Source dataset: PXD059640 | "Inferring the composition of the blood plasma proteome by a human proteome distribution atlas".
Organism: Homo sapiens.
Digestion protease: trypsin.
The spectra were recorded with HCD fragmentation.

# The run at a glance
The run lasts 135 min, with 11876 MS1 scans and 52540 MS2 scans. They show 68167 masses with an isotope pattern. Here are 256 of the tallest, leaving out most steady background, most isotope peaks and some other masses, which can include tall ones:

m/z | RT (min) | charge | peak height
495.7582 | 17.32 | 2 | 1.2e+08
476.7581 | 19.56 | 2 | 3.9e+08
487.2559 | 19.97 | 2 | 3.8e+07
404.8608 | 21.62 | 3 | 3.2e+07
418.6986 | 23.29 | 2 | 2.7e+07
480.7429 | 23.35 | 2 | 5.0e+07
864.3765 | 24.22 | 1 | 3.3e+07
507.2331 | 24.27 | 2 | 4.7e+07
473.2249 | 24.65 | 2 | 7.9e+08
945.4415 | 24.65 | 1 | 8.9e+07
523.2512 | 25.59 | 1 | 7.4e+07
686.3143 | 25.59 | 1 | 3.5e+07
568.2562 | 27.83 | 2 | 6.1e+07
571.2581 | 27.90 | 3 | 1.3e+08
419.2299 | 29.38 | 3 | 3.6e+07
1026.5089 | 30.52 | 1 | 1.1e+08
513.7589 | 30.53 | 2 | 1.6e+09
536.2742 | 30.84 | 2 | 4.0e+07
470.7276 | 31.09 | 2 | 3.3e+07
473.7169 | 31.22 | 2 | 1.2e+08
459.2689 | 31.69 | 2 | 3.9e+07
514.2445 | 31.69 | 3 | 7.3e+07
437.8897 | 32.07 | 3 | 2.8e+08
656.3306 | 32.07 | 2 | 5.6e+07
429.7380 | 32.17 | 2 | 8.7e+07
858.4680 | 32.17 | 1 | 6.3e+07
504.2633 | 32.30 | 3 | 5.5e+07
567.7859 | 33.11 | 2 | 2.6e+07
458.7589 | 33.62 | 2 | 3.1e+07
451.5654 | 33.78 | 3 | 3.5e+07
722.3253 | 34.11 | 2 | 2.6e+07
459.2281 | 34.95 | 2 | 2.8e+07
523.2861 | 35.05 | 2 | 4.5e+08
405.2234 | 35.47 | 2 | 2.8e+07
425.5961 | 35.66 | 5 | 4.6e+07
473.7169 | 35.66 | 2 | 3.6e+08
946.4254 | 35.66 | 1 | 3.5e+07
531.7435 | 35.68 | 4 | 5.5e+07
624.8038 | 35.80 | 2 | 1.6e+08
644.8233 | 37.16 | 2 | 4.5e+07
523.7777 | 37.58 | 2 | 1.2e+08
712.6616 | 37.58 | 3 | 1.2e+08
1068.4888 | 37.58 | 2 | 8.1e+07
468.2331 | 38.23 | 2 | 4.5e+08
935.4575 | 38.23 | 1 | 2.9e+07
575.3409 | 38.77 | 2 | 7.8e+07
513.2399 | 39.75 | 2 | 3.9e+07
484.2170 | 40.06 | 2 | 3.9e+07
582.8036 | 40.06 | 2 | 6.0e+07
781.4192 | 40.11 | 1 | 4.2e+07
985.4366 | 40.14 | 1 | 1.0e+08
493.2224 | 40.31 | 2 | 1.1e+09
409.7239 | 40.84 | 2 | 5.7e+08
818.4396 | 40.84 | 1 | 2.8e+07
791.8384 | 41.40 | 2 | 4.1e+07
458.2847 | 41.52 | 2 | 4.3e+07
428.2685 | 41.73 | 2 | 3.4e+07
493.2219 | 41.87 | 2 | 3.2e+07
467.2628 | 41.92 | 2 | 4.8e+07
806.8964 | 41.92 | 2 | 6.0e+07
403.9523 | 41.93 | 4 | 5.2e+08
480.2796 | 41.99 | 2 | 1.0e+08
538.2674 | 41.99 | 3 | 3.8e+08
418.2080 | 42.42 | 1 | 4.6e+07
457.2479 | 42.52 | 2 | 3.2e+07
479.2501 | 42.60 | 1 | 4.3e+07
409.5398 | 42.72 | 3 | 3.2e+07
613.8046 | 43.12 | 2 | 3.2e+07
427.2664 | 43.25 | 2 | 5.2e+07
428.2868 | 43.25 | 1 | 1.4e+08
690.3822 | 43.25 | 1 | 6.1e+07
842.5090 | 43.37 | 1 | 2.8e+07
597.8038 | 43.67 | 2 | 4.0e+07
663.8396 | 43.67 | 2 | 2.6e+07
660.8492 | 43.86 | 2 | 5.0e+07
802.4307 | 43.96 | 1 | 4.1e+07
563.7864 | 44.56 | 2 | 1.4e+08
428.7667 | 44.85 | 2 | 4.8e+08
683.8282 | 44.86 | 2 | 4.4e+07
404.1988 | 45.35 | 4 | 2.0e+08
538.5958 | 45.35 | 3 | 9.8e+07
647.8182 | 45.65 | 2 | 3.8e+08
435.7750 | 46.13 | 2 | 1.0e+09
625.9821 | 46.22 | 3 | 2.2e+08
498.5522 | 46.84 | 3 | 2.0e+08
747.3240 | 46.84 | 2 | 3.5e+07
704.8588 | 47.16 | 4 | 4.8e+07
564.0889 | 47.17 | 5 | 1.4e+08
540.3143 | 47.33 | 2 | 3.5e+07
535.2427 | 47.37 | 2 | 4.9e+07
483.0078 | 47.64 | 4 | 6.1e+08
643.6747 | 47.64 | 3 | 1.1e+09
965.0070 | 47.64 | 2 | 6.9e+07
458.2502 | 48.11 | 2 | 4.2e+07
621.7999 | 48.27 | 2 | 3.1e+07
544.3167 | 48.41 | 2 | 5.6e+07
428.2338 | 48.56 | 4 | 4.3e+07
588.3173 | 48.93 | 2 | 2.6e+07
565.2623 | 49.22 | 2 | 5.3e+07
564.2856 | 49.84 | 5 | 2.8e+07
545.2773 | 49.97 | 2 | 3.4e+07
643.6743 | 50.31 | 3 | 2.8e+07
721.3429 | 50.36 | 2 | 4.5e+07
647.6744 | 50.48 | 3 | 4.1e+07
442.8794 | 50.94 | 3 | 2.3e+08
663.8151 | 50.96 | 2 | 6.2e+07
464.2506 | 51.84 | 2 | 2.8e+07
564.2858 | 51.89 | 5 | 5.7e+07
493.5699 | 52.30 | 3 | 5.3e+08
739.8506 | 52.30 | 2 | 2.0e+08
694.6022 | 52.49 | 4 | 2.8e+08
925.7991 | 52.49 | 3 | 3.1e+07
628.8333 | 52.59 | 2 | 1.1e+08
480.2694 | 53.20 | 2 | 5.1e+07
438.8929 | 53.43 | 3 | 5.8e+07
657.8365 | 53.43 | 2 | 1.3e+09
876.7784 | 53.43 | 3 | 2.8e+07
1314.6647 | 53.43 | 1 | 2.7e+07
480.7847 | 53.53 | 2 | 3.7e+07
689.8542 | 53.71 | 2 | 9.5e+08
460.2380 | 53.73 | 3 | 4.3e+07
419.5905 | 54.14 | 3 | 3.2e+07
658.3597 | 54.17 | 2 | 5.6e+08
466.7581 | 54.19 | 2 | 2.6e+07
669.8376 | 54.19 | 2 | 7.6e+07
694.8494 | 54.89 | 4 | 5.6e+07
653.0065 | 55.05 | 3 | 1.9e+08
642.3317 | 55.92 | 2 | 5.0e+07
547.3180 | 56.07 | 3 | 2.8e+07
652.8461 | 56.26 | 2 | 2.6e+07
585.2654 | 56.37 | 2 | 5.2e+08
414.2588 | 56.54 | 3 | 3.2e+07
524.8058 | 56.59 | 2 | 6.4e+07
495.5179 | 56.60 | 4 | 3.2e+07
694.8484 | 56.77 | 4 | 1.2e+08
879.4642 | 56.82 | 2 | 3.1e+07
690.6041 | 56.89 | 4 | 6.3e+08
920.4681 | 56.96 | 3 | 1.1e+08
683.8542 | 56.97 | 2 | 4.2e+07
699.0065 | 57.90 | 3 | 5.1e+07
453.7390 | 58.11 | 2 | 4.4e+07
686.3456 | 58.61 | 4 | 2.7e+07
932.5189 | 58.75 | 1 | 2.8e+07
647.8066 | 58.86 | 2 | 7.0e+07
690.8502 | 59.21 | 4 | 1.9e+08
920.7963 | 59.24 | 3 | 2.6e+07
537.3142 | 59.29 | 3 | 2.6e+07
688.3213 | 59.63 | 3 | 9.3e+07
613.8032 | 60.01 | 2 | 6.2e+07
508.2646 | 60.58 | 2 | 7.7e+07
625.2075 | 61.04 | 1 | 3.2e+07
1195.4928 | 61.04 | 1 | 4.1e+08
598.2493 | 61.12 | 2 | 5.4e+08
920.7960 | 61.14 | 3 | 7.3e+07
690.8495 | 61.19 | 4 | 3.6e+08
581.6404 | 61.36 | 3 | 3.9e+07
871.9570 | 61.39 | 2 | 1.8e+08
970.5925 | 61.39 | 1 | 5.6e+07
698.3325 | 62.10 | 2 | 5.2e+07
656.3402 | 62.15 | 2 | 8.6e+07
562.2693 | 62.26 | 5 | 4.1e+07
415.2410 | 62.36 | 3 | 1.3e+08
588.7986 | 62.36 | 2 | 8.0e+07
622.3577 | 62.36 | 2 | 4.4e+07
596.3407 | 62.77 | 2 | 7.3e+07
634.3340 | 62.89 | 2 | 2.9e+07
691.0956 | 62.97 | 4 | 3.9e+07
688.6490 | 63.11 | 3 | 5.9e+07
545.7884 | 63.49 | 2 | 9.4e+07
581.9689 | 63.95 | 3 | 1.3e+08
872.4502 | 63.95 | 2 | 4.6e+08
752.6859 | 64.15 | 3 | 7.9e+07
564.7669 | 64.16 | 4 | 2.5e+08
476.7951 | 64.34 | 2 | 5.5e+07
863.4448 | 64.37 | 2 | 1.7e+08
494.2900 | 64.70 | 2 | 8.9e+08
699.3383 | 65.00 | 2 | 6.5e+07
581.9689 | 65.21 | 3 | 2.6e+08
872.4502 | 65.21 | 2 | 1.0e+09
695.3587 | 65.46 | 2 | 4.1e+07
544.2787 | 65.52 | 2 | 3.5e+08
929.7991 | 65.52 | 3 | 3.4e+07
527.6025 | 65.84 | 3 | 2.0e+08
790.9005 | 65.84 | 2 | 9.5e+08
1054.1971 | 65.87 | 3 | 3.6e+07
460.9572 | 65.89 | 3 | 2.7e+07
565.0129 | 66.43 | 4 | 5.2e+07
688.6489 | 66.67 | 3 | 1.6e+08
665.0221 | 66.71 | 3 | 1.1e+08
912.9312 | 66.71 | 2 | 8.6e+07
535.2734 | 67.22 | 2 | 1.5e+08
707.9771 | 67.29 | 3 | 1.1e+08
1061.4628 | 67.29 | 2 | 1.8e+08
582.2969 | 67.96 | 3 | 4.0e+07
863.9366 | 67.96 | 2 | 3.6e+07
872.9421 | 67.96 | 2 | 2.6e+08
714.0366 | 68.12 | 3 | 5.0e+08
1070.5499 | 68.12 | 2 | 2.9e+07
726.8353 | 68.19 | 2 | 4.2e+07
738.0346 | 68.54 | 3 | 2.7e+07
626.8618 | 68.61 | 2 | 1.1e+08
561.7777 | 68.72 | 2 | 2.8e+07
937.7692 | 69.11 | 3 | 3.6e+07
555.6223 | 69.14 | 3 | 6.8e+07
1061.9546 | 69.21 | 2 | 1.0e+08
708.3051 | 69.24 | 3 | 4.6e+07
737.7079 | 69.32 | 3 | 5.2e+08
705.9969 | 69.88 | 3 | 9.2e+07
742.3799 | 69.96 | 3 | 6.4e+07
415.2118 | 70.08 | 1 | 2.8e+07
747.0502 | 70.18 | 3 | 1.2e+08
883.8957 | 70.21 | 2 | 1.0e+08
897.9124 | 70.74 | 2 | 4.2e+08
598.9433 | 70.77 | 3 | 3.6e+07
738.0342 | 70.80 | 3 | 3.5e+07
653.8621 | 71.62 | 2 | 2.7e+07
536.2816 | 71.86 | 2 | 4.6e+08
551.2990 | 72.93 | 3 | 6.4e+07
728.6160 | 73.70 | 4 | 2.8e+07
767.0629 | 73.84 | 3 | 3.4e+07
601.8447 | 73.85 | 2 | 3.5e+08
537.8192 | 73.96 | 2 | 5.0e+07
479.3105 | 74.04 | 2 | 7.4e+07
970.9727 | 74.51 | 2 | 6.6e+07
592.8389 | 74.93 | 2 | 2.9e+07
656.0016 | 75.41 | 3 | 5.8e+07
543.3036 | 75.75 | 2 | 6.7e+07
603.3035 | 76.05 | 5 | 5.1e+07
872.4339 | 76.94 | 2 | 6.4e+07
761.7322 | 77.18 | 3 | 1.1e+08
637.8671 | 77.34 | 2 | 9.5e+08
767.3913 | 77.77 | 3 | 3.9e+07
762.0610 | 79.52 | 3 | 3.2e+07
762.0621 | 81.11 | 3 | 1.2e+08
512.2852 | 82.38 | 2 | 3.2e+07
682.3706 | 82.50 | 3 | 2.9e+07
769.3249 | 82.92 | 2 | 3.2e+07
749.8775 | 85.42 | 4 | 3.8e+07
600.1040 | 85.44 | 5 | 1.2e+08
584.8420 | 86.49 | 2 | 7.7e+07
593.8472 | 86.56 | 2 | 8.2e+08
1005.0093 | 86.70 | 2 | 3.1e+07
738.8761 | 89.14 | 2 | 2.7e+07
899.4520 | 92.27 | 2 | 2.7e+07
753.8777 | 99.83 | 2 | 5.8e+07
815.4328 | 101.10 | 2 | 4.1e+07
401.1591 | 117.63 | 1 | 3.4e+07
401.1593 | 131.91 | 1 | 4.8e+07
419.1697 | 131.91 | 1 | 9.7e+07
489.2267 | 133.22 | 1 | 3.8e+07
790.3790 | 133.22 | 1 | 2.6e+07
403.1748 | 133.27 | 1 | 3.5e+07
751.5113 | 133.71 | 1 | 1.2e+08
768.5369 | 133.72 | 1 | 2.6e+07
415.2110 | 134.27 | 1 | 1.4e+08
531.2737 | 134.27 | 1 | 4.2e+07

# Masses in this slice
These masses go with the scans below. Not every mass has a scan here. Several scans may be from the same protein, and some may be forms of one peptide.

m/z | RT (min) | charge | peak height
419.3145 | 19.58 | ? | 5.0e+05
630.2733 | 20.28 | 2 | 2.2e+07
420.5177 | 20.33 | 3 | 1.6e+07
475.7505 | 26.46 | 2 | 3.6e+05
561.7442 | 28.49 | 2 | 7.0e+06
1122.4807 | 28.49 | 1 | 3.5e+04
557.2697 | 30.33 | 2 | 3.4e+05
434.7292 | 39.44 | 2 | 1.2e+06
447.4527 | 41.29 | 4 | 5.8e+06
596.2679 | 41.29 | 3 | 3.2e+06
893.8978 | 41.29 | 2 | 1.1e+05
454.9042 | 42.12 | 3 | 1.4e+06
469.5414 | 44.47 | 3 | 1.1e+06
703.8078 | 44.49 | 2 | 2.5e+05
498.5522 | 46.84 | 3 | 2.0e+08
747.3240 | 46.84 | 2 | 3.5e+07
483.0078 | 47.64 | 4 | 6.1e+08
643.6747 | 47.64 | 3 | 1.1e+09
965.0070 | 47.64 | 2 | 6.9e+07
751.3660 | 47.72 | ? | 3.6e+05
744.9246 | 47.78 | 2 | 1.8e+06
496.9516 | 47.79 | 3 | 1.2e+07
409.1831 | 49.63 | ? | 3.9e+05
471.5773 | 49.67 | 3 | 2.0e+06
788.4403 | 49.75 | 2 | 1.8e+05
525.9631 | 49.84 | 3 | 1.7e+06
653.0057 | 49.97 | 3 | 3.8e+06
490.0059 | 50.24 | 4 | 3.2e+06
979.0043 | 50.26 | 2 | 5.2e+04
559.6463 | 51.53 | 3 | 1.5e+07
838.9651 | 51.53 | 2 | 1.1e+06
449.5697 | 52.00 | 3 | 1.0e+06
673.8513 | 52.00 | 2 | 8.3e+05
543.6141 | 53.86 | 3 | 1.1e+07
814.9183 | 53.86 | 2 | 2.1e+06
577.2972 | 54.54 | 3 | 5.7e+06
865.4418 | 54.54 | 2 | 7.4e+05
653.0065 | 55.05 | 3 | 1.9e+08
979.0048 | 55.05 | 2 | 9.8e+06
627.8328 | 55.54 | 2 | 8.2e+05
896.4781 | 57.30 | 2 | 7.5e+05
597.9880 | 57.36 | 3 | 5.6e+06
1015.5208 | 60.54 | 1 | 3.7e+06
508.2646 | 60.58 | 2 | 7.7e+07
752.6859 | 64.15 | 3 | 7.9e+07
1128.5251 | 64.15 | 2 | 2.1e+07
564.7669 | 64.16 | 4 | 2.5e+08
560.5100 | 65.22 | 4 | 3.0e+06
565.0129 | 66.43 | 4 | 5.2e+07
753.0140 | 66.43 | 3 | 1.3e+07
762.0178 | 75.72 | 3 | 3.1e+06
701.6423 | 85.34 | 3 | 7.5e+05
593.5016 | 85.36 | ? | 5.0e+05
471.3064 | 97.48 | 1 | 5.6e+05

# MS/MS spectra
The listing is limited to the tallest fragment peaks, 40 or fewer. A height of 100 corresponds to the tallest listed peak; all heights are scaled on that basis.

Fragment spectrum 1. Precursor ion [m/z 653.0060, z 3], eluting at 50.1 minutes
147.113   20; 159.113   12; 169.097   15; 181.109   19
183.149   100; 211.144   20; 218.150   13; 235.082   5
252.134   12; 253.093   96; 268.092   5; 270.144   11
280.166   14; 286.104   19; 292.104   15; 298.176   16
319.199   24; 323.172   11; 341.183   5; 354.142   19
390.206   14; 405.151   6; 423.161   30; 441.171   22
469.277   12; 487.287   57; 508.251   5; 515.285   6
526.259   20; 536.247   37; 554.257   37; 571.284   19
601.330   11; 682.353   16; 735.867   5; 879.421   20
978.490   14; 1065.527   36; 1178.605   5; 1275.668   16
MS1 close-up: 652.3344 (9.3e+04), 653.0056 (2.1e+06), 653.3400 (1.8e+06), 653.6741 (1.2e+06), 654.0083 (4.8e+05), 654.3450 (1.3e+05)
Peak identities: int. PI-CO 183.149, b2 253.093, y5 487.287, b5-H2O 536.247, b5 554.257, y10 1065.527, b4-H2O 423.161, y3 319.199, b4 441.171, a5 526.259, y1 147.113, int. PI 211.144, y8 879.421, b3 354.142, b6 682.353, int. PIS 298.176, y12 1275.668, int. PA 169.097, b7++ 390.206, y9 978.490, int. PIS-H2O 280.166, y2 218.150, y5-H2O 469.277, int. PAT-H2O 252.134, y6 601.330, int. PAT 270.144, b2-H2O 235.082, y11 1178.605, int. PATA 341.183, b13++ 735.867
Candidate: HDTSLKPISVS[Formyl]YNPATAK (probable)

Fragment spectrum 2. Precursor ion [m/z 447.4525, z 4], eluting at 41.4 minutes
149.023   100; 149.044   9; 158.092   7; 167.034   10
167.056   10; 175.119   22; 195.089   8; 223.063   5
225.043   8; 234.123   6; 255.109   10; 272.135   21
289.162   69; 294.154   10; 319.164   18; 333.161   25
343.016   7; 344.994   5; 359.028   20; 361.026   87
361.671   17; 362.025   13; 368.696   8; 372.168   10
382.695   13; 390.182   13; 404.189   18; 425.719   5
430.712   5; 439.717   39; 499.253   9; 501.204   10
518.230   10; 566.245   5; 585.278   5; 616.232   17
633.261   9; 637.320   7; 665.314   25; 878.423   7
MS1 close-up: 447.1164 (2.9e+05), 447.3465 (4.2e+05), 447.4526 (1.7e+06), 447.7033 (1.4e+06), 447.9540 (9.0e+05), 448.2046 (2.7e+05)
Peak identities: y2 289.162, b8++ 439.717, b6++ 333.161, b6 665.314, y1 175.119, y2-NH3 272.135, y3 404.189, y5-NH3 616.232, b7++ 382.695, int. HSF 372.168, y4 518.230, b3 294.154, y4-NH3 501.204, y5 633.261, int. GH 195.089, a6 637.320, y1-NH3 158.092, b8 878.423, b8-H2O++ 430.712
Candidate: VGHSFHVNFEDNDNR (secure)

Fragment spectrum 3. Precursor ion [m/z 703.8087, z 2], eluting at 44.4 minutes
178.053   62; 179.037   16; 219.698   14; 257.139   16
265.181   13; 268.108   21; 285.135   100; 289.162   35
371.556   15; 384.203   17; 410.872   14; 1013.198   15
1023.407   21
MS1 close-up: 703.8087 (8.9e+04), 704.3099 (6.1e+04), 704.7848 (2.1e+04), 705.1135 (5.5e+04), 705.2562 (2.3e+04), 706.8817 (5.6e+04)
Peak identities: b2 285.135, y2 289.162, y8 1023.407, b3 384.203, a2 257.139
Candidate: FHVNFEDNDNR (favoured)

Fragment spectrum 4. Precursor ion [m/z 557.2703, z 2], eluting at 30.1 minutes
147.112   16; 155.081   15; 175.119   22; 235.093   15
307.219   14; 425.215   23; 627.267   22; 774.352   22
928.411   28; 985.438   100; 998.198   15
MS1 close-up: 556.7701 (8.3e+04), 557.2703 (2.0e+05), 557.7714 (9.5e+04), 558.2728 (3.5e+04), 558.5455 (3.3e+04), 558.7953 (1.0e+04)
Peak identities: y9 985.438, y8 928.411, y3 425.215, y6 774.352, y5 627.267, y1 175.119, int. GP 155.081
Candidate: KGGPFSDSYR (secure)

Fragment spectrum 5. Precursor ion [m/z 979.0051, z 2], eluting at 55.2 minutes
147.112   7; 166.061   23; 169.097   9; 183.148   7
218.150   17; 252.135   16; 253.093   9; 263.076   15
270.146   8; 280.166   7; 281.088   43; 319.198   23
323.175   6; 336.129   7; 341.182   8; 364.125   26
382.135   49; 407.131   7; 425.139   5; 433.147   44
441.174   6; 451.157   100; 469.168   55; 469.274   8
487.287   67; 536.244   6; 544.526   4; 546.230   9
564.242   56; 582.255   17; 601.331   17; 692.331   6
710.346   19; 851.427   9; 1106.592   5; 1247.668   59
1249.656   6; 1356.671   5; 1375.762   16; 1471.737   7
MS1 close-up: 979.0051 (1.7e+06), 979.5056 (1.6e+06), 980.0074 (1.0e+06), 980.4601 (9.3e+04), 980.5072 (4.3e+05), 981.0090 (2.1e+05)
The same neutral mass as scan 1, in a different charge state, but 5 min later. A modification may sit on another residue here, which would move the fragments between the two sites. The peaks in common include that scan's y1, y2, y3, y5 and y6.
Peak identities: b4-H2O 451.157, y5 487.287, y12 1247.668, b5-H2O 564.242, b4 469.168, b3 382.135, b2 281.088, b3-H2O 364.125, y3 319.198, b1 166.061, b6 710.346, b5 582.255, y6 601.331, y2 218.150, int. PAT-H2O 252.135, y13 1375.762, b2-H2O 263.076, y8 851.427, a2 253.093, int. PA 169.097, y5-H2O 469.274, int. PAT 270.146, int. PATA 341.182, y1 147.112, a4 441.174, b6-H2O 692.331, b12 1356.671, b10 1106.592
Candidate: [Formyl]-HDTSLKPISVSYNPATAK (probable)

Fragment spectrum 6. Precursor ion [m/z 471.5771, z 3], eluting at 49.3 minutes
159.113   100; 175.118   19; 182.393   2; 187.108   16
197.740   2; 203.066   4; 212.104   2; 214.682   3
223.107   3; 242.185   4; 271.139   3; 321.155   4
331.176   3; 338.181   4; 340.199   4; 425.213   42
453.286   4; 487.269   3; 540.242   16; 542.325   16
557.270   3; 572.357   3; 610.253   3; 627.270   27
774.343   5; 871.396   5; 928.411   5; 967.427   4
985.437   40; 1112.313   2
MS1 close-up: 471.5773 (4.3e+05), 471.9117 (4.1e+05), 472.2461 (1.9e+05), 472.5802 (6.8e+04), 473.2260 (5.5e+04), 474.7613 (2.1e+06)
Against scan 4, this peptide measures about 299.18 Da heavier. Recurring here: that scan's y1, y3, y5, y6, y8 and y9.
Peak identities: a2 159.113, y3 425.213, y9 985.437, y5 627.270, y1 175.118, b2 187.108, y4 540.242, b6 542.325, y8 928.411, y7 871.396, y6 774.343, int. LK 242.185, y2-NH3 321.155, y2 338.181, int. KGGP 340.199, y9-H2O 967.427, int. SD 203.066, y10++ 557.270, y5-NH3 610.253, int. GGP 212.104
Candidate: SVLKGGPFSDSYR (secure)

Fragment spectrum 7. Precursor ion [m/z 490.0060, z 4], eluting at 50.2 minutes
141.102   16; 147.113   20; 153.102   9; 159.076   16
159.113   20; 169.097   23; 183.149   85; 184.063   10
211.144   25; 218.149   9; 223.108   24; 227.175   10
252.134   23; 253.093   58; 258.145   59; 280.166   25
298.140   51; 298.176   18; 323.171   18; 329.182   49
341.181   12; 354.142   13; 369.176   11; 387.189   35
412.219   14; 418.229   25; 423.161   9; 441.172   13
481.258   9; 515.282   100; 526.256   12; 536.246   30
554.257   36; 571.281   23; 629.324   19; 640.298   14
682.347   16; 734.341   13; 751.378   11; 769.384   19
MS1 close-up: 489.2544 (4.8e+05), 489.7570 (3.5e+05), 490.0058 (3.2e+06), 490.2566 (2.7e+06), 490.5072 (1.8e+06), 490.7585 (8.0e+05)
The same neutral mass as scan 1, at another charge and at about the same time. A modification may sit on another residue here, which would move the fragments between the two sites. Shared peaks include scan 1's b2, b3, b4, b5, b6, y1 and y2.
Peak identities: y5 515.282, int. PI-CO 183.149, y5++ 258.145, b2 253.093, int. PAT[Formyl] 298.140, y3-H2O 329.182, b5 554.257, b5-H2O 536.246, int. PIS-H2O 280.166, y4 418.229, int. PI 211.144, int. PA 169.097, y1 147.113, y6 629.324, int. PIS 298.176, int. PA-CO 141.102, b6 682.347, b3 354.142, b4 441.172, int. PAT[Formyl]A 369.176, y2 218.149, b4-H2O 423.161, b9-H2O++ 481.258
Candidate: HDTSLKPISVSYNPAT[Formyl]AK (probable)

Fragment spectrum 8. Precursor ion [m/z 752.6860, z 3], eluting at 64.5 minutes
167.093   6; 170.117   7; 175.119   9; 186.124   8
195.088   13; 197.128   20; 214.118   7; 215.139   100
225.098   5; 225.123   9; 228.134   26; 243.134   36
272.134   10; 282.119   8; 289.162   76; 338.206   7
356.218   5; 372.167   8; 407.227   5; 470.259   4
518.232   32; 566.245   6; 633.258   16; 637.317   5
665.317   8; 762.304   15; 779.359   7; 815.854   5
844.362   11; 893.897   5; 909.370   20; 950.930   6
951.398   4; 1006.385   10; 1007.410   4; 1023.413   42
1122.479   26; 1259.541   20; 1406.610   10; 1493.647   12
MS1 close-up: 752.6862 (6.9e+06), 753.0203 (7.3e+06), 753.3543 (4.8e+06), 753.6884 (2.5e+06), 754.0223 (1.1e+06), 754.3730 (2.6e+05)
Against scan 2, this peptide measures about 469.26 Da heavier. Recurring here: scan 2's y1, y2, y4 and y5.
Peak identities: a2 215.139, y2 289.162, y8 1023.413, b2 243.134, y4 518.232, int. IN 228.134, y9 1122.479, y10 1259.541, y7 909.370, y5 633.258, y6 762.304, int. GH 195.088, y12 1493.647, y14++ 844.362, y2-NH3 272.134, y8-NH3 1006.385, y11 1406.610, b2-H2O 225.123, y1 175.119, int. HSF 372.167, int. GHS 282.119, int. NV-CO 186.124, b3-H2O 338.206, int. NV 214.118, int. GH-CO 167.093, int. HS 225.098, b3 356.218, y13++ 815.854, y15++ 893.897, b4 470.259
Candidate: EIINVGHSFHVNFEDNDNR (secure)

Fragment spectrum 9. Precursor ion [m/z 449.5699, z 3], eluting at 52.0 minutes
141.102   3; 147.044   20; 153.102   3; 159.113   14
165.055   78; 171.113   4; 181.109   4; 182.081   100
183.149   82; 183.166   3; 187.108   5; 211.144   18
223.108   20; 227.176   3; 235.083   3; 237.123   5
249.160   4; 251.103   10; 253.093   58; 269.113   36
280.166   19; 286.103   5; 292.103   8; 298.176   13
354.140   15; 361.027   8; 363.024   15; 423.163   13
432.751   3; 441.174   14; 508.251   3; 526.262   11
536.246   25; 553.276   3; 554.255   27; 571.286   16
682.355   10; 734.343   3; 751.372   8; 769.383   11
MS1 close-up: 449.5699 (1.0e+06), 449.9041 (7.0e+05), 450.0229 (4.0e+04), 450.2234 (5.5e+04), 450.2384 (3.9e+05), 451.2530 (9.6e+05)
Relative to scan 7, the neutral mass is about 610.31 Da lighter. The peaks in common include scan 7's b2, b3, b4, b5 and b6.
Peak identities: y1 182.081, int. PI-CO 183.149, b2 253.093, y2 269.113, b5 554.255, b5-H2O 536.246, int. PIS-H2O 280.166, int. PI 211.144, b3 354.140, b4 441.174, int. SV-CO 159.113, int. PIS 298.176, b4-H2O 423.163, a5 526.262, y2-H2O 251.103, b6 682.355, int. SV 187.108, b2-H2O 235.083
Candidate: HDTSLKPISVSY (secure)

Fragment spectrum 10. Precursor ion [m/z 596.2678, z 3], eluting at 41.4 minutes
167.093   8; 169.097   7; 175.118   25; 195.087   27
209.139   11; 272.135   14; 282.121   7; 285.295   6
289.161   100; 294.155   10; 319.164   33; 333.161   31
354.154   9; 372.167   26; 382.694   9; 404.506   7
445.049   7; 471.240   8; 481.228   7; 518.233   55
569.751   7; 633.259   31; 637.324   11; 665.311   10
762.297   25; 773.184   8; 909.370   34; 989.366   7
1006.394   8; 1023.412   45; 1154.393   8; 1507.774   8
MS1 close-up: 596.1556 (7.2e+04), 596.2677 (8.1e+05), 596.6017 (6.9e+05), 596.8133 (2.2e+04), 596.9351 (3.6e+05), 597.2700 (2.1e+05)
Same neutral mass as scan 2, in a different charge state and at about the same time. Shared peaks include scan 2's b3, b6, b6++, b7++, y1, y2, y4 and y5.
Peak identities: y2 289.161, y4 518.233, y8 1023.412, y7 909.370, y5 633.259, b6++ 333.161, int. GH 195.087, int. HSF 372.167, y6 762.297, y1 175.118, y2-NH3 272.135, a6 637.324, b6 665.311, b3 294.155, int. HSF-H2O 354.154, b7++ 382.694, y8-NH3 1006.394, int. GH-CO 167.093, int. GHS 282.121
Candidate: VGHSFHVNFEDNDNR (secure)

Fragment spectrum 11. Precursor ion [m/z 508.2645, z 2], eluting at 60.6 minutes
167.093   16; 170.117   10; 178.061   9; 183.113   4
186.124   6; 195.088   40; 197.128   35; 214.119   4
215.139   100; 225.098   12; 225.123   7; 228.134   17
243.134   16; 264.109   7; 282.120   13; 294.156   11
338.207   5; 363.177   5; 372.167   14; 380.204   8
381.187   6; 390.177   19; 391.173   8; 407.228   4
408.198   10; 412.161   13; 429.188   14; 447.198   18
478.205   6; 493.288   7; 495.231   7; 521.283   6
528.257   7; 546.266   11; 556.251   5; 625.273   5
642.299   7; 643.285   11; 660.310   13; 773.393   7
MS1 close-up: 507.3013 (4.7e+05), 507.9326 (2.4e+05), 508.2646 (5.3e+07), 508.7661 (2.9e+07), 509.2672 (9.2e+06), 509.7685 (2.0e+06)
Peak identities: a2 215.139, int. GH 195.088, y3 390.177, y4 447.198, int. IN 228.134, int. GH-CO 167.093, b2 243.134, y3-H2O 372.167, y4-H2O 429.188, int. GHS 282.120, y6 660.310, int. HS 225.098, int. VGH 294.156, y5 546.266, y6-NH3 643.285, int. NVGH 408.198, y7 773.393, int. GHS-H2O 264.109, y6-H2O 642.299, b2-H2O 225.123, y5-H2O 528.257, int. VGHS 381.187, int. NV-CO 186.124, b3-H2O 338.207, int. NV 214.119
Candidate: EIINVGHSF (secure)

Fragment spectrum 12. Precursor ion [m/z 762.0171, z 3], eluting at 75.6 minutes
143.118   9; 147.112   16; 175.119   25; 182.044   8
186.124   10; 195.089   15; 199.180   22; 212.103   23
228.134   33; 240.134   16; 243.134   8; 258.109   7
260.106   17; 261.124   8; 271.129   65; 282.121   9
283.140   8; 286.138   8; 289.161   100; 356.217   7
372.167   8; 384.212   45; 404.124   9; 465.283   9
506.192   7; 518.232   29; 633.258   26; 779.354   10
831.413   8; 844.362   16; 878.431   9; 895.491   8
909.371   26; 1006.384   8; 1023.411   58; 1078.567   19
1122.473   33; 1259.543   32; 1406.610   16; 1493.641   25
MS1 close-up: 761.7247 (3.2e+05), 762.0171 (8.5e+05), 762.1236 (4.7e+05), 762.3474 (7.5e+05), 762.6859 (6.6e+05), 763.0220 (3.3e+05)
Relative to scan 8, this peptide measures about 27.99 Da heavier. Recurring here: that scan's y5, y7, y8, y9, y10, y11, y12 and y14++. Moved by the same mass: that scan's b2 to 271.129, b3 to 384.212.
Peak identities: y2 289.161, b2 271.129, y8 1023.411, b3 384.212, y9 1122.473, int. IN 228.134, y10 1259.543, y4 518.232, y5 633.258, y7 909.371, y12 1493.641, y1 175.119, y11 1406.610, y14++ 844.362, int. GH 195.089, b8 878.431, int. GHS 282.121, int. HSF 372.167, a2 243.134, y8-NH3 1006.384, a3 356.217
Candidate: [Formyl]-EIINVGHSFHVNFEDNDNR (probable)

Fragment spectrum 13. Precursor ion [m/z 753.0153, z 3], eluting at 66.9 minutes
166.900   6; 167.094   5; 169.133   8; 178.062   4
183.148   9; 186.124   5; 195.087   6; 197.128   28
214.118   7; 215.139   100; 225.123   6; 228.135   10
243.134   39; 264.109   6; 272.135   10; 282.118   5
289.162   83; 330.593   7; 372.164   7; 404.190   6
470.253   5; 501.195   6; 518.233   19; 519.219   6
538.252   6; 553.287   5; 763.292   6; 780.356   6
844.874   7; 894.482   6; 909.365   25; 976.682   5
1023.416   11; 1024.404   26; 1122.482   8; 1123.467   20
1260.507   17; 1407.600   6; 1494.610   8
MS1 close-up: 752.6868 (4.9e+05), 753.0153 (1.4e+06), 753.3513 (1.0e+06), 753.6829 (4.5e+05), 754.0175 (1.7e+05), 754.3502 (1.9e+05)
Against scan 8, the neutral mass is about 0.99 Da heavier. Recurring here: scan 8's b2, b4, y2, y4 and y7. Moved by the same mass: that scan's y8 to 1024.404, y9 to 1123.467, y10 to 1260.507, y11 to 1407.600, y12 to 1494.610.
Peak identities: a2 215.139, y2 289.162, b2 243.134, y8 1024.404, y7 909.365, y9 1123.467, y4 518.233, y10 1260.507, y2-NH3 272.135, int. IN 228.135, y12 1494.610, int. NV 214.118, int. HSF 372.164, y11 1407.600, y3 404.190, y4-NH3 501.195, b2-H2O 225.123, int. GHS-H2O 264.109, int. GH 195.087, b4 470.253, int. GHS 282.118, int. GH-CO 167.094, int. NV-CO 186.124
Candidate: EIINVGHSFHVN[Deamidated]FEDNDNR (probable)

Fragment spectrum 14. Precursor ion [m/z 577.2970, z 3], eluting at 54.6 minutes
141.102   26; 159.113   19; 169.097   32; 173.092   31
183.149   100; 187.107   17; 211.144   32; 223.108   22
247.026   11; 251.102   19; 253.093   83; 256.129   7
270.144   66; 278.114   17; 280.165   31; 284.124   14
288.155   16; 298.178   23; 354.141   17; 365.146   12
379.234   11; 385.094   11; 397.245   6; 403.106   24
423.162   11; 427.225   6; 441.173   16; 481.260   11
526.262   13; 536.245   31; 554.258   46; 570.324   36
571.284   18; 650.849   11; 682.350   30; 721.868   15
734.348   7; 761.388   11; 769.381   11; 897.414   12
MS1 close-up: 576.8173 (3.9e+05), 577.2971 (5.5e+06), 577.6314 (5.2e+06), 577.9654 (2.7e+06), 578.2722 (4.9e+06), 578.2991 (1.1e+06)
Relative to scan 9, this peptide measures about 383.18 Da heavier. Recurring here: scan 9's b2, b3, b4, b5 and b6.
Peak identities: int. PI-CO 183.149, b2 253.093, y3-H2O 270.144, b5 554.258, int. PI 211.144, int. PA 169.097, b5-H2O 536.245, int. PIS-H2O 280.165, y2-H2O 173.092, b6 682.350, int. PA-CO 141.102, int. PIS 298.178, int. SY-CO 223.108, int. SY 251.102, int. SV-CO 159.113, int. YN 278.114, b3 354.141, int. SV 187.107, b4 441.173, y3 288.155, b13++ 721.868, a5 526.262, int. SYN 365.146, b7-H2O 761.388, b4-H2O 423.162, b9-H2O++ 481.260, int. PISV 397.245
Candidate: HDTSLKPISVSYNPAT (probable)

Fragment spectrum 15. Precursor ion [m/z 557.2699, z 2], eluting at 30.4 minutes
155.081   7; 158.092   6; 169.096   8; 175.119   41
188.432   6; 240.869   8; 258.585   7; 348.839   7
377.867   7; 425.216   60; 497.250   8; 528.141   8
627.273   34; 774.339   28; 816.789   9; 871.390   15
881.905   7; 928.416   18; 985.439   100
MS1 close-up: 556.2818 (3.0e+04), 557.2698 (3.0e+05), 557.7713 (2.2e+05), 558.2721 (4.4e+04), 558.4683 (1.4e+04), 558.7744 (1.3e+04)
The same precursor as scan 4 and at about the same time. Shared peaks include scan 4's y1, y3, y5, y6, y8 and y9.
Peak identities: y9 985.439, y3 425.216, y1 175.119, y5 627.273, y6 774.339, y8 928.416, y7 871.390, b2-NH3 169.096, int. GP 155.081, y1-NH3 158.092
Candidate: KGGPFSDSYR (secure)

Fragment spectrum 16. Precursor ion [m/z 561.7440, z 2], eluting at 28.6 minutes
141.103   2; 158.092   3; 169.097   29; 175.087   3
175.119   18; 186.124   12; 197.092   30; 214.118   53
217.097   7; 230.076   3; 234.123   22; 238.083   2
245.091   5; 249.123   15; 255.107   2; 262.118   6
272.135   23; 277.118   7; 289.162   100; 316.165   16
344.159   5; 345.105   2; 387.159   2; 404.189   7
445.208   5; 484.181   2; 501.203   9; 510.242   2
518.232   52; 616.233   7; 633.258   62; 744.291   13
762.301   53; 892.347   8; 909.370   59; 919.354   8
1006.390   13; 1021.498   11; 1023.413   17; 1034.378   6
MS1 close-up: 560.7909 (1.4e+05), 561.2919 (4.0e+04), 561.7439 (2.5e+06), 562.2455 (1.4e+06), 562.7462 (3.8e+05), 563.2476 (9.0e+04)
Compared with scan 2, the neutral mass is about 664.31 Da lighter. Shared peaks include that scan's y1, y2, y3, y4 and y5. Shifted by that mass: that scan's b8 to 214.118 (b2 here).
Peak identities: y2 289.162, y5 633.258, y7 909.370, b2 214.118, y6 762.301, y4 518.232, b2-NH3 197.092, y2-NH3 272.135, int. NF-CO 234.123, y1 175.119, y8 1023.413, int. FE-CO 249.123, y6-H2O 744.291, y8-NH3 1006.390, a2 186.124, y4-NH3 501.203, y7-NH3 892.347, y3 404.189, y5-NH3 616.233, int. FE 277.118, int. NF 262.118, b3-NH3 344.159, int. DN 230.076, y1-NH3 158.092, y3-NH3 387.159, int. DND 345.105
Candidate: VNFEDNDNR (secure)

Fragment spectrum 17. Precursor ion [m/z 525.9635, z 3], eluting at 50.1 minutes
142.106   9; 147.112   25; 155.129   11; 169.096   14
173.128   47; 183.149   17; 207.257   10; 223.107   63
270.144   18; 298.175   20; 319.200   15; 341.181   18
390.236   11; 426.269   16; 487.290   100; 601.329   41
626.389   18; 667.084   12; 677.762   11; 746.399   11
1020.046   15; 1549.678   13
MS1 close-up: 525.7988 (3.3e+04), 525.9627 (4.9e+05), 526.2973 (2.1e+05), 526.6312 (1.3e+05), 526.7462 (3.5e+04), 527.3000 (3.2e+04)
Compared with scan 5, the neutral mass is about 381.13 Da lighter. The peaks in common include scan 5's y1, y3, y5 and y6.
Peak identities: y5 487.290, a2 173.128, y6 601.329, y1 147.112, int. PIS 298.175, int. PAT 270.144, int. PATA 341.181, b6 626.389, b4 426.269, y3 319.200, int. PA 169.096, y4 390.236
Candidate: SLKPISVSYNPATAK (secure)

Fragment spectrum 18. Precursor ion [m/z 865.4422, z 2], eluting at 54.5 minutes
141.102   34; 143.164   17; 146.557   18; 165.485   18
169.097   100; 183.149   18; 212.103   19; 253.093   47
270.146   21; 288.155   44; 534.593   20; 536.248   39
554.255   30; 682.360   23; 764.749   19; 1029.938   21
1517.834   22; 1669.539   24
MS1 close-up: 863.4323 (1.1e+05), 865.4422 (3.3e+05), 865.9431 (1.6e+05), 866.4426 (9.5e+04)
The same neutral mass as scan 14, at another charge and at about the same time. Shared peaks include that scan's b2, b5, b6 and y3.
Peak identities: b2 253.093, y3 288.155, b5-H2O 536.248, b5 554.255, b6 682.360, y3-H2O 270.146
Candidate: HDTSLKPISVSYNPAT (probable)

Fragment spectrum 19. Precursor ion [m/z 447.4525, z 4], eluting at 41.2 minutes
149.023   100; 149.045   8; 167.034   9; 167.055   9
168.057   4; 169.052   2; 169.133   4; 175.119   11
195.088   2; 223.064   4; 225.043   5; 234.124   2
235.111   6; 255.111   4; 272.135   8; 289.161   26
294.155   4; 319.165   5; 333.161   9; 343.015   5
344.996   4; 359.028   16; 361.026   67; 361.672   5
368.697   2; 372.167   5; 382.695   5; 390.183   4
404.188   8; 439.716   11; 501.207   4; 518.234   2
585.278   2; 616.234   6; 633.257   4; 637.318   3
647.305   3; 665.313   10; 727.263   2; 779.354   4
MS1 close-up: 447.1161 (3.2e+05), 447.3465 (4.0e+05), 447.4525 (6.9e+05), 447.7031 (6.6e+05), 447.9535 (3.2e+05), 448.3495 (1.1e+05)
The same precursor as scan 2 and at about the same time. Recurring here: scan 2's b6++, b7++, b8++, y1, y2, y3, y4 and y5.
Peak identities: y2 289.161, y1 175.119, b8++ 439.716, b6 665.313, b6++ 333.161, y3 404.188, y2-NH3 272.135, y5-NH3 616.234, b7++ 382.695, int. HSF 372.167, y4-NH3 501.207, y5 633.257, b3 294.155, a6 637.318, b6-H2O 647.305, y4 518.234
Candidate: VGHSFHVNFEDNDNR (secure)

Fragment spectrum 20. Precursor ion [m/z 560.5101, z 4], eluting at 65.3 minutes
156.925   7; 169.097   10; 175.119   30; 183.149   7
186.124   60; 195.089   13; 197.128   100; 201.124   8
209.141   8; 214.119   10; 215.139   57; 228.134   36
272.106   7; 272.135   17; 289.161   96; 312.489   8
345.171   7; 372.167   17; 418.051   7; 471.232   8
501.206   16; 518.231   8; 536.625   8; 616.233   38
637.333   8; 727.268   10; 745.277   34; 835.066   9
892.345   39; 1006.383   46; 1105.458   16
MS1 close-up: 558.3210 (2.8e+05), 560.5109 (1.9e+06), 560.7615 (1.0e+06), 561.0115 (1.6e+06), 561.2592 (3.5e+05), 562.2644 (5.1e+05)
Peak identities: y2 289.161, int. NV-CO 186.124, a2 215.139, y8 1006.383, y7 892.345, y5 616.233, int. IN 228.134, y6 745.277, y1 175.119, y2-NH3 272.135, int. HSF 372.167, y4 501.206, y9 1105.458, int. GH 195.089, int. NV 214.119, y6-H2O 727.268, int. SFHV 471.232
Candidate: EIINVGHSFHVNFEDN[Ammonia-loss]DNR (outside chance)

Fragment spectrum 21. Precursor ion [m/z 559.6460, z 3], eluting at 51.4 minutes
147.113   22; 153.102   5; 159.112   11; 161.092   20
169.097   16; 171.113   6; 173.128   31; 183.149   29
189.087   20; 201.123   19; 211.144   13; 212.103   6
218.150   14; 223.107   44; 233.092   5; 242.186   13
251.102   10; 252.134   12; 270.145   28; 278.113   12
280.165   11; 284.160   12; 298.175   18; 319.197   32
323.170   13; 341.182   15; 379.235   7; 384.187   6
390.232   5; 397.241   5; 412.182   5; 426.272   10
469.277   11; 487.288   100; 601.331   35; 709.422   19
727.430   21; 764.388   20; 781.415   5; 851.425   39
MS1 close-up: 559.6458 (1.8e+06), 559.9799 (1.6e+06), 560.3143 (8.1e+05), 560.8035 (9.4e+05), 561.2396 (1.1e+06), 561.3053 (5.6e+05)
Relative to scan 17, this peptide measures about 101.05 Da heavier. The peaks in common include that scan's y1, y3, y4, y5 and y6. Shifted by that mass: scan 17's b6 to 727.430 (b7 here).
Peak identities: y5 487.288, int. SY-CO 223.107, y8 851.425, y6 601.331, y3 319.197, int. PI-CO 183.149, int. PAT 270.145, y1 147.113, b7 727.430, y7 764.388, b2 189.087, a2 161.092, y2-NH3 201.123, b7-H2O 709.422, int. PIS 298.175, int. PA 169.097, int. PATA 341.182, y2 218.150, int. PI 211.144, int. LK 242.186, b3-H2O 284.160, int. YN 278.113, int. PAT-H2O 252.134, y5-H2O 469.277, int. PIS-H2O 280.165, int. SY 251.102, int. SLKP 426.272, int. NPAT 384.187, int. NP 212.103, int. PISV 397.241, y4 390.232, int. SY-H2O 233.092
Candidate: TSLKPISVSYNPATAK (secure)

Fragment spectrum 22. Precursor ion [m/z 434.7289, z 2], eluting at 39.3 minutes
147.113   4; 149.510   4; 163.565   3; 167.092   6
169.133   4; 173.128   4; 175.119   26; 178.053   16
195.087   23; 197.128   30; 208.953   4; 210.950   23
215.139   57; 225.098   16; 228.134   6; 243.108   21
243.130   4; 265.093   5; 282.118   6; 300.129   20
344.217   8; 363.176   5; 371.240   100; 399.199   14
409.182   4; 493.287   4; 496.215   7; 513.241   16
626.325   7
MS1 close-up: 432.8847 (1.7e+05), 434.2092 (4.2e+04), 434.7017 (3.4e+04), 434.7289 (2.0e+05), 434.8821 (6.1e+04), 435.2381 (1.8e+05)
Relative to scan 11, this peptide measures about 147.07 Da lighter. The peaks in common include scan 11's b2. Shifted by that mass: scan 11's y3 to 243.108 (y2 here), y4 to 300.129 (y3 here), y5 to 399.199 (y4 here), y6 to 513.241 (y5 here), y7 to 626.325 (y6 here).
Peak identities: a2 215.139, y2 243.108, y3 300.129, y2-H2O 225.098, y5 513.241, y4 399.199, y6 626.325, y5-NH3 496.215, y3-H2O 282.118, b2 243.130
Candidate: EIINVGHS (secure)

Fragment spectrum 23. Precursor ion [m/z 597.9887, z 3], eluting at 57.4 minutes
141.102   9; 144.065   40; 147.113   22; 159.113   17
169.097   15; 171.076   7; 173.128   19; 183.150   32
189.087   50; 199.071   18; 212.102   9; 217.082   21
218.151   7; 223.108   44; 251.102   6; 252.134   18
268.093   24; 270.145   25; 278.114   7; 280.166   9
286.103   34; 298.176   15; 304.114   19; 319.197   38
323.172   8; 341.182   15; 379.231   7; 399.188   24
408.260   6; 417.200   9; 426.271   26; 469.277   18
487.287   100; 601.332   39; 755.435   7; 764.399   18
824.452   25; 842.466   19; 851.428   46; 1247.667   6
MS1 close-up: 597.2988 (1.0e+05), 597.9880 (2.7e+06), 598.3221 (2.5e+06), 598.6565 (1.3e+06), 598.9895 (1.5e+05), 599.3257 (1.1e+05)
Against scan 21, the neutral mass is about 115.03 Da heavier. Shared peaks include that scan's y1, y2, y3, y5, y6, y7 and y8. Moved by the same mass: that scan's b2 to 304.114 (b3 here), b7 to 842.466 (b8 here).
Peak identities: y5 487.287, a2 189.087, y8 851.428, int. SY-CO 223.108, y6 601.332, y3 319.197, b3-H2O 286.103, int. SLKP 426.271, b8-H2O 824.452, int. PAT 270.145, b4-H2O 399.188, y1 147.113, b2 217.082, b8 842.466, b3 304.114, y7 764.399, b2-H2O 199.071, int. PAT-H2O 252.134, y5-H2O 469.277, int. PATA 341.182, int. PIS 298.176, int. PA 169.097, b4 417.200, int. PA-CO 141.102, int. NP 212.102, int. PIS-H2O 280.166, b7 755.435, int. YN 278.114, y2 218.151, y12 1247.667, int. SY 251.102
Candidate: DTSLKPISVSYNPATAK (secure)

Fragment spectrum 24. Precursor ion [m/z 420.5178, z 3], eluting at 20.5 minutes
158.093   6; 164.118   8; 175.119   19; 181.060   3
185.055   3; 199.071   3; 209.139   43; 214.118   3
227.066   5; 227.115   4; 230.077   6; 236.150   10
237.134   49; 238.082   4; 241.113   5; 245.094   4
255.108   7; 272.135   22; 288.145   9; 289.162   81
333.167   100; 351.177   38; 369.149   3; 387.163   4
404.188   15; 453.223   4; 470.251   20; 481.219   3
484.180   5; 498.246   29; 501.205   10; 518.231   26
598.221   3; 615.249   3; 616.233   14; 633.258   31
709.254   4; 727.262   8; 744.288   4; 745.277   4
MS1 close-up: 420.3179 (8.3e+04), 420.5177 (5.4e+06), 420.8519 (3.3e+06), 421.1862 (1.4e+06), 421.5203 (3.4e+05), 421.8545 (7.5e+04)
Compared with scan 16, the neutral mass is about 137.06 Da heavier. Shared peaks include scan 16's y1, y2, y3, y4 and y5. Moved by the same mass: scan 16's b2 to 351.177 (b3 here).
Peak identities: b3-H2O 333.167, y2 289.162, b2 237.134, a2 209.139, b3 351.177, y5 633.258, b4 498.246, y4 518.231, y2-NH3 272.135, a4 470.251, y1 175.119, y3 404.188, y5-NH3 616.233, y4-NH3 501.205, int. DN 230.077, y1-NH3 158.093, b4-NH3++ 241.113, y6-NH3 745.277, y6-H2O 744.288, y3-NH3 387.163, b4-NH3 481.219, int. VN 214.118, y5-H2O 615.249
Candidate: HVNFEDNDNR (secure)

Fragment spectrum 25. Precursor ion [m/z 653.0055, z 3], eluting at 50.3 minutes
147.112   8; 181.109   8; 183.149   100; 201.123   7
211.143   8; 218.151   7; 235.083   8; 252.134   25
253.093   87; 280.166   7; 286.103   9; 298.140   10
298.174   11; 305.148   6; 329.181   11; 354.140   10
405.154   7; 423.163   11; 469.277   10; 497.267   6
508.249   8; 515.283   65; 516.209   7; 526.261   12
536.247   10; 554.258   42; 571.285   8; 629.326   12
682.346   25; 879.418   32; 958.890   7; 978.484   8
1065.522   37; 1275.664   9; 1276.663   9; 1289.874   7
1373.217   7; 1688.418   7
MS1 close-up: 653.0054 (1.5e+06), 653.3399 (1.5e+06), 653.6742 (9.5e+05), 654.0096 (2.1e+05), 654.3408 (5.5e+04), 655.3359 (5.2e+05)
Same neutral mass as scan 7, at another charge and at about the same time. The peaks in common include that scan's b2, b3, b5, b6, y1, y2, y5 and y6.
Peak identities: int. PI-CO 183.149, b2 253.093, y5 515.283, b5 554.258, y10 1065.522, y8 879.418, b6 682.346, y6 629.326, a5 526.261, b4-H2O 423.163, int. PIS 298.174, y3-H2O 329.181, b5-H2O 536.247, b3 354.140, int. PAT[Formyl] 298.140, y12 iso1 1276.663, y12 1275.664, int. PI 211.143, y9 978.484, y1 147.112, b2-H2O 235.083, y2 218.151, int. PIS-H2O 280.166, y2-NH3 201.123, y5-H2O 497.267
Candidate: HDTSLKPISVSYNPAT[Formyl]AK (probable)

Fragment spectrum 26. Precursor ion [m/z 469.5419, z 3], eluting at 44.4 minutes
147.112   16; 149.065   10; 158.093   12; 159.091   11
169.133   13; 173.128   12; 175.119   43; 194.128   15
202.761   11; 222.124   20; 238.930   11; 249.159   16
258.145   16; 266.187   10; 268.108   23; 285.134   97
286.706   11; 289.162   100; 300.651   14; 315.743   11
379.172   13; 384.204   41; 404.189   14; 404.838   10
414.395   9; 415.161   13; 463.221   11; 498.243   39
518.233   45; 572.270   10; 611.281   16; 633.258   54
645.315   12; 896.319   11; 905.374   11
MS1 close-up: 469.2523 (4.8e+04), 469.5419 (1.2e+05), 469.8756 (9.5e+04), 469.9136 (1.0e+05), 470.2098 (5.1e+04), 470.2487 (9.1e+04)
Relative to scan 24, this peptide measures about 147.07 Da heavier. Recurring here: scan 24's y1, y2, y3, y4 and y5. Moved by the same mass: that scan's b2 to 384.204 (b3 here), b3 to 498.243 (b4 here), b4 to 645.315 (b5 here).
Peak identities: y2 289.162, b2 285.134, y5 633.258, y4 518.233, y1 175.119, b3 384.204, b4 498.243, y3 404.189, b6-NH3++ 379.172, y1-NH3 158.093, b5 645.315
Candidate: FHVNFEDNDNR (secure)

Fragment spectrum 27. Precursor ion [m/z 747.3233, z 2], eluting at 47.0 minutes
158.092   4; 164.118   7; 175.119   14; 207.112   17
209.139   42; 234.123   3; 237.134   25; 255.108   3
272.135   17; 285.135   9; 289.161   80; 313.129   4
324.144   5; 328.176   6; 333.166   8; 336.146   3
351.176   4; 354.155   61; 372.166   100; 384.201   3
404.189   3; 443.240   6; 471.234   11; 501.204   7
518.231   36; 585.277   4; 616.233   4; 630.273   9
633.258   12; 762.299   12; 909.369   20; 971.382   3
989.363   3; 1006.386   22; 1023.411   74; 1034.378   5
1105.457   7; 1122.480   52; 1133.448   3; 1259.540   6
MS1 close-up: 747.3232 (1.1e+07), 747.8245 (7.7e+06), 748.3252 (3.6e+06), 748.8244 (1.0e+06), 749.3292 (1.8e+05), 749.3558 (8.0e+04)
Relative to scan 26, this peptide measures about 87.03 Da heavier. Recurring here: scan 26's y1, y2, y3, y4 and y5. Shifted by that mass: that scan's b2 to 372.166 (b3 here), b3 to 471.234 (b4 here), b4 to 585.277 (b5 here).
Peak identities: b3 372.166, y2 289.161, y8 1023.411, b3-H2O 354.155, y9 1122.480, int. HV-CO 209.139, y4 518.231, int. HV 237.134, y8-NH3 1006.386, y7 909.369, a2 207.112, y2-NH3 272.135, y1 175.119, y5 633.258, y6 762.299, b4 471.234, y10++ 630.273, int. FH 285.135, y9-NH3 1105.457, y4-NH3 501.204, y10 1259.540, a4 443.240, y1-NH3 158.092, b5 585.277, int. HVN 351.176, y5-NH3 616.233, y3 404.189, int. FHV 384.201
Candidate: SFHVNFEDNDNR (secure)

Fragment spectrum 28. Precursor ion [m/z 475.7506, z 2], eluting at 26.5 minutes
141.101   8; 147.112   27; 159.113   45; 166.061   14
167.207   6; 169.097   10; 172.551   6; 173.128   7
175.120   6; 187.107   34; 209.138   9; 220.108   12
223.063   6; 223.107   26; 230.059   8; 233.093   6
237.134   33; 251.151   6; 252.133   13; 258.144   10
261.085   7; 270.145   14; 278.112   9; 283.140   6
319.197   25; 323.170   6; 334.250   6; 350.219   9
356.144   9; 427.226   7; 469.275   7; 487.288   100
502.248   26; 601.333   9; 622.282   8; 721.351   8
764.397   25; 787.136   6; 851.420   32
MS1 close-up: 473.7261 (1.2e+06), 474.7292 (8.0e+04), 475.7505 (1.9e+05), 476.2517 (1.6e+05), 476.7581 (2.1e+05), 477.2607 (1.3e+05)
Relative to scan 17, the neutral mass is about 625.38 Da lighter. Shared peaks include scan 17's y1, y3, y5 and y6.
Peak identities: y5 487.288, a2 159.113, b2 187.107, y8 851.420, y1 147.112, y7 764.397, y3 319.197, int. PAT 270.145, int. PAT-H2O 252.133, b2-H2O 169.097, int. YN 278.112, y6 601.333, y5-H2O 469.275, int. NPA 283.140
Candidate: VSYNPATAK (secure)

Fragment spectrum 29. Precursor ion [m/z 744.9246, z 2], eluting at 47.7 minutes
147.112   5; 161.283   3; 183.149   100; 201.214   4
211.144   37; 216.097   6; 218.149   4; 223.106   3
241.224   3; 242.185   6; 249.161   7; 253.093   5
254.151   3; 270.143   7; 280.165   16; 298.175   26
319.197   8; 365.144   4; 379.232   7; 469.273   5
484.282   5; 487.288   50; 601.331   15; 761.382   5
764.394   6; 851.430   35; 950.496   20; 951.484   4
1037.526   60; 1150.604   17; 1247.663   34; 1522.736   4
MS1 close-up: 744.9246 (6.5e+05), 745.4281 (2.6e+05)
Against scan 17, the neutral mass is about 87.03 Da lighter. Recurring here: scan 17's y1, y3, y5 and y6.
Peak identities: int. PI-CO 183.149, y10 1037.526, y5 487.288, int. PI 211.144, y8 851.430, y12 1247.663, int. PIS 298.175, y9 950.496, y11 1150.604, int. PIS-H2O 280.165, y6 601.331, y3 319.197, int. PAT 270.143, y7 764.394, b2 242.185, y1 147.112, y5-H2O 469.273, y2 218.149, int. SYN 365.144
Candidate: LKPISVSYNPATAK (secure)

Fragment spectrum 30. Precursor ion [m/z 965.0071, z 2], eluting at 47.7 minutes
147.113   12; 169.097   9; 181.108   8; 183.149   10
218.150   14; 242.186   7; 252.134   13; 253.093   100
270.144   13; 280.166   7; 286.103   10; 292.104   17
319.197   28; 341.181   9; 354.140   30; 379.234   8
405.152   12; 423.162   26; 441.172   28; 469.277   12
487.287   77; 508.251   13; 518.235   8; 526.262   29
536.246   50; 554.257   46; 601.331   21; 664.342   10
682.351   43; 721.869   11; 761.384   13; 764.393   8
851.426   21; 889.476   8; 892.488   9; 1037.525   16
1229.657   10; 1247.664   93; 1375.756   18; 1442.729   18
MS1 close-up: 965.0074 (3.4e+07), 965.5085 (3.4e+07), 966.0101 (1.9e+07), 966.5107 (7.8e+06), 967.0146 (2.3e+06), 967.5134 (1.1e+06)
Compared with scan 25, this peptide measures about 28.00 Da lighter. Shared peaks include that scan's b2, b3, b5, b6, y1 and y2. Moved by the same mass: scan 25's y5 to 487.287, y6 to 601.331, y8 to 851.426, y10 to 1037.525, y12 to 1247.664.
Peak identities: b2 253.093, y12 1247.664, y5 487.287, b5-H2O 536.246, b5 554.257, b6 682.351, b3 354.140, a5 526.262, b4 441.172, y3 319.197, b4-H2O 423.162, y6 601.331, y8 851.426, b13 1442.729, y13 1375.756, y10 1037.525, y2 218.150, int. PAT 270.144, int. PAT-H2O 252.134, y5-H2O 469.277, y1 147.113, b13++ 721.869, b6-H2O 664.342, y12-H2O 1229.657, int. PA 169.097, b8 892.488, int. PATA 341.181, y7 764.393, int. LK 242.186
Candidate: HDTSLKPISVSYNPATAK (secure)

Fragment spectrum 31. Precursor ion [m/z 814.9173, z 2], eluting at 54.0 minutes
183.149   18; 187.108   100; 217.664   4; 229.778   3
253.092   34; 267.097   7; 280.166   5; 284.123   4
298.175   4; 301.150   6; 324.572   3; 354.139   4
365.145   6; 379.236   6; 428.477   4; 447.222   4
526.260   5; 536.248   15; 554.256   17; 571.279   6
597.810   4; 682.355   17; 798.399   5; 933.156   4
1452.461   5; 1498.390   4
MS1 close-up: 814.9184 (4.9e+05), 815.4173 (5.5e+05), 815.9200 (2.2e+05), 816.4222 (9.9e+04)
Relative to scan 14, this peptide measures about 101.05 Da lighter. Shared peaks include scan 14's b2, b3, b5 and b6. Shifted by that mass: that scan's y3 to 187.108 (y2 here).
Peak identities: y2 187.108, b2 253.092, b5 554.256, b6 682.355, b5-H2O 536.248, int. SYN 365.145, y3 301.150, int. PIS-H2O 280.166, a5 526.260, int. PIS 298.175, y3-NH3 284.123, b3 354.139
Candidate: HDTSLKPISVSYNPA (probable)

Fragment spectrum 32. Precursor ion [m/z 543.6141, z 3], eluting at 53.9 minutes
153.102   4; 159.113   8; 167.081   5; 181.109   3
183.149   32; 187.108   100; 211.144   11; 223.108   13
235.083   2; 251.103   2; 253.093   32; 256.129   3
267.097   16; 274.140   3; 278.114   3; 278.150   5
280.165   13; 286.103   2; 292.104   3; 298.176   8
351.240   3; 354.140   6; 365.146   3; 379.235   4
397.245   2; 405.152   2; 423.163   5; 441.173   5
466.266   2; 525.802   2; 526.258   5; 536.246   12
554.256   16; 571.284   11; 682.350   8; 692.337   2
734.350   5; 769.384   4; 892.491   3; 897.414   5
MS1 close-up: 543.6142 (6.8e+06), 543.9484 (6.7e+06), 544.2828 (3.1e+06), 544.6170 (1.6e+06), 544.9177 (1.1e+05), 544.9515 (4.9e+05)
The same neutral mass as scan 31, at another charge and at about the same time. The peaks in common include scan 31's b2, b3, b5, b6 and y2.
Peak identities: y2 187.108, b2 253.093, int. PI-CO 183.149, b5 554.256, int. SY-CO 223.108, int. PIS-H2O 280.165, b5-H2O 536.246, int. PI 211.144, int. PIS 298.176, b6 682.350, b3 354.140, a5 526.258, b4 441.173, b4-H2O 423.163, b8 892.491, int. YN 278.114, int. SVS-H2O 256.129, int. SYN 365.146, int. SVS 274.140, b2-H2O 235.083, int. PISV 397.245, int. SY 251.103
Candidate: HDTSLKPISVSYNPA (secure)

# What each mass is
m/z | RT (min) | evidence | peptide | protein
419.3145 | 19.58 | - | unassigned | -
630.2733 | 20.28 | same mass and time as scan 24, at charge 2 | HVNFEDNDNR | CA1
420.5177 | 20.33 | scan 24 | HVNFEDNDNR | CA1
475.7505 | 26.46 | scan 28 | VSYNPATAK | CA1
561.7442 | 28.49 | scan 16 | VNFEDNDNR | CA1
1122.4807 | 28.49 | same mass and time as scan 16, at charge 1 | VNFEDNDNR | CA1
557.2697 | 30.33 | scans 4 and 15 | KGGPFSDSYR | CA1
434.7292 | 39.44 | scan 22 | EIINVGHS | CA1
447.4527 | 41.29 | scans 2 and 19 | VGHSFHVNFEDNDNR | CA1
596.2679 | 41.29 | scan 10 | VGHSFHVNFEDNDNR | CA1
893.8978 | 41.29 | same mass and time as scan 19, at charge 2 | VGHSFHVNFEDNDNR | CA1
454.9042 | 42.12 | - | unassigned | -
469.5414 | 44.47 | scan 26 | FHVNFEDNDNR | CA1
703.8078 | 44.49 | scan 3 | FHVNFEDNDNR (uncertain) | CA1, if the peptide is right
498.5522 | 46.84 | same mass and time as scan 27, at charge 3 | SFHVNFEDNDNR | CA1
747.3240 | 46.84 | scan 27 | SFHVNFEDNDNR | CA1
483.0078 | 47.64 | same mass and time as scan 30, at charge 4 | HDTSLKPISVSYNPATAK | CA1
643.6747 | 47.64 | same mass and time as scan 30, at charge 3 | HDTSLKPISVSYNPATAK | CA1
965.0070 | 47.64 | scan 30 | HDTSLKPISVSYNPATAK | CA1
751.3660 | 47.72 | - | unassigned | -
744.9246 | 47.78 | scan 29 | LKPISVSYNPATAK | CA1
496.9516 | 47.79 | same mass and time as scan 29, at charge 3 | LKPISVSYNPATAK | CA1
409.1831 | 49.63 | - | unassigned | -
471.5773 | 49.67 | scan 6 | SVLKGGPFSDSYR | CA1
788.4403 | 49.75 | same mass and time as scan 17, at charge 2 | SLKPISVSYNPATAK | CA1
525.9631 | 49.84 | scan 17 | SLKPISVSYNPATAK | CA1
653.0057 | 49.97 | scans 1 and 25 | HDTSLKPISVS[Formyl]YNPATAK | CA1
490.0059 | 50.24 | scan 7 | HDTSLKPISVSYNPAT[Formyl]AK | CA1
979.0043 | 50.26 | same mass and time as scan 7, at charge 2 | HDTSLKPISVSYNPAT[Formyl]AK | CA1
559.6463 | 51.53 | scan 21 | TSLKPISVSYNPATAK | CA1
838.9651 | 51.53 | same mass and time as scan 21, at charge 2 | TSLKPISVSYNPATAK | CA1
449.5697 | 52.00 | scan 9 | HDTSLKPISVSY | CA1
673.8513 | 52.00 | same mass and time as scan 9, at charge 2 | HDTSLKPISVSY | CA1
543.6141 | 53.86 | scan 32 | HDTSLKPISVSYNPA | CA1
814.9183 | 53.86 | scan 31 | HDTSLKPISVSYNPA | CA1
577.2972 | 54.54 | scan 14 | HDTSLKPISVSYNPAT | CA1
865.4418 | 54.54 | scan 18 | HDTSLKPISVSYNPAT | CA1
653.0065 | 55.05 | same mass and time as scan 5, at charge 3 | [Formyl]-HDTSLKPISVSYNPATAK | CA1
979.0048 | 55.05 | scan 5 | [Formyl]-HDTSLKPISVSYNPATAK | CA1
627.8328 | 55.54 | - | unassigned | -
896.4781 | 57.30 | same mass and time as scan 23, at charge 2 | DTSLKPISVSYNPATAK | CA1
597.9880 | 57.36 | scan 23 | DTSLKPISVSYNPATAK | CA1
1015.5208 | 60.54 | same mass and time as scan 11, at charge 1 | EIINVGHSF | CA1
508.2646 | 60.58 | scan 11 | EIINVGHSF | CA1
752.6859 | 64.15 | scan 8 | EIINVGHSFHVNFEDNDNR | CA1
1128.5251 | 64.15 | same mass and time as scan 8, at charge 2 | EIINVGHSFHVNFEDNDNR | CA1
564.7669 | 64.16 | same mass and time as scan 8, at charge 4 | EIINVGHSFHVNFEDNDNR | CA1
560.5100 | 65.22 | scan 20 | EIINVGHSFHVNFEDN[Ammonia-loss]DNR (only a guess) | CA1, if the peptide is right
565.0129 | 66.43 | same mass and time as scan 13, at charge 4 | EIINVGHSFHVN[Deamidated]FEDNDNR | CA1
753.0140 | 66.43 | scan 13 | EIINVGHSFHVN[Deamidated]FEDNDNR | CA1
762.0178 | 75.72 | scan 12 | [Formyl]-EIINVGHSFHVNFEDNDNR | CA1
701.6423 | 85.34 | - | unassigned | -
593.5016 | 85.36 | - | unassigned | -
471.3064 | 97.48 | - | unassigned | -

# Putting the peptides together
- Scans 1, 2, 4, 5, 6, 7, 8, 9, 10, 11, 12, 13, 14, 15, 16, 17, 18, 19, 21, 22, 23, 24, 25, 26, 27, 28, 29, 30, 31 and 32: 19 peptides of Carbonic anhydrase 1 (CA1, P00915). These scans cover residues 41-90 of its 261 residues. Scans 3 and 20 may belong here too.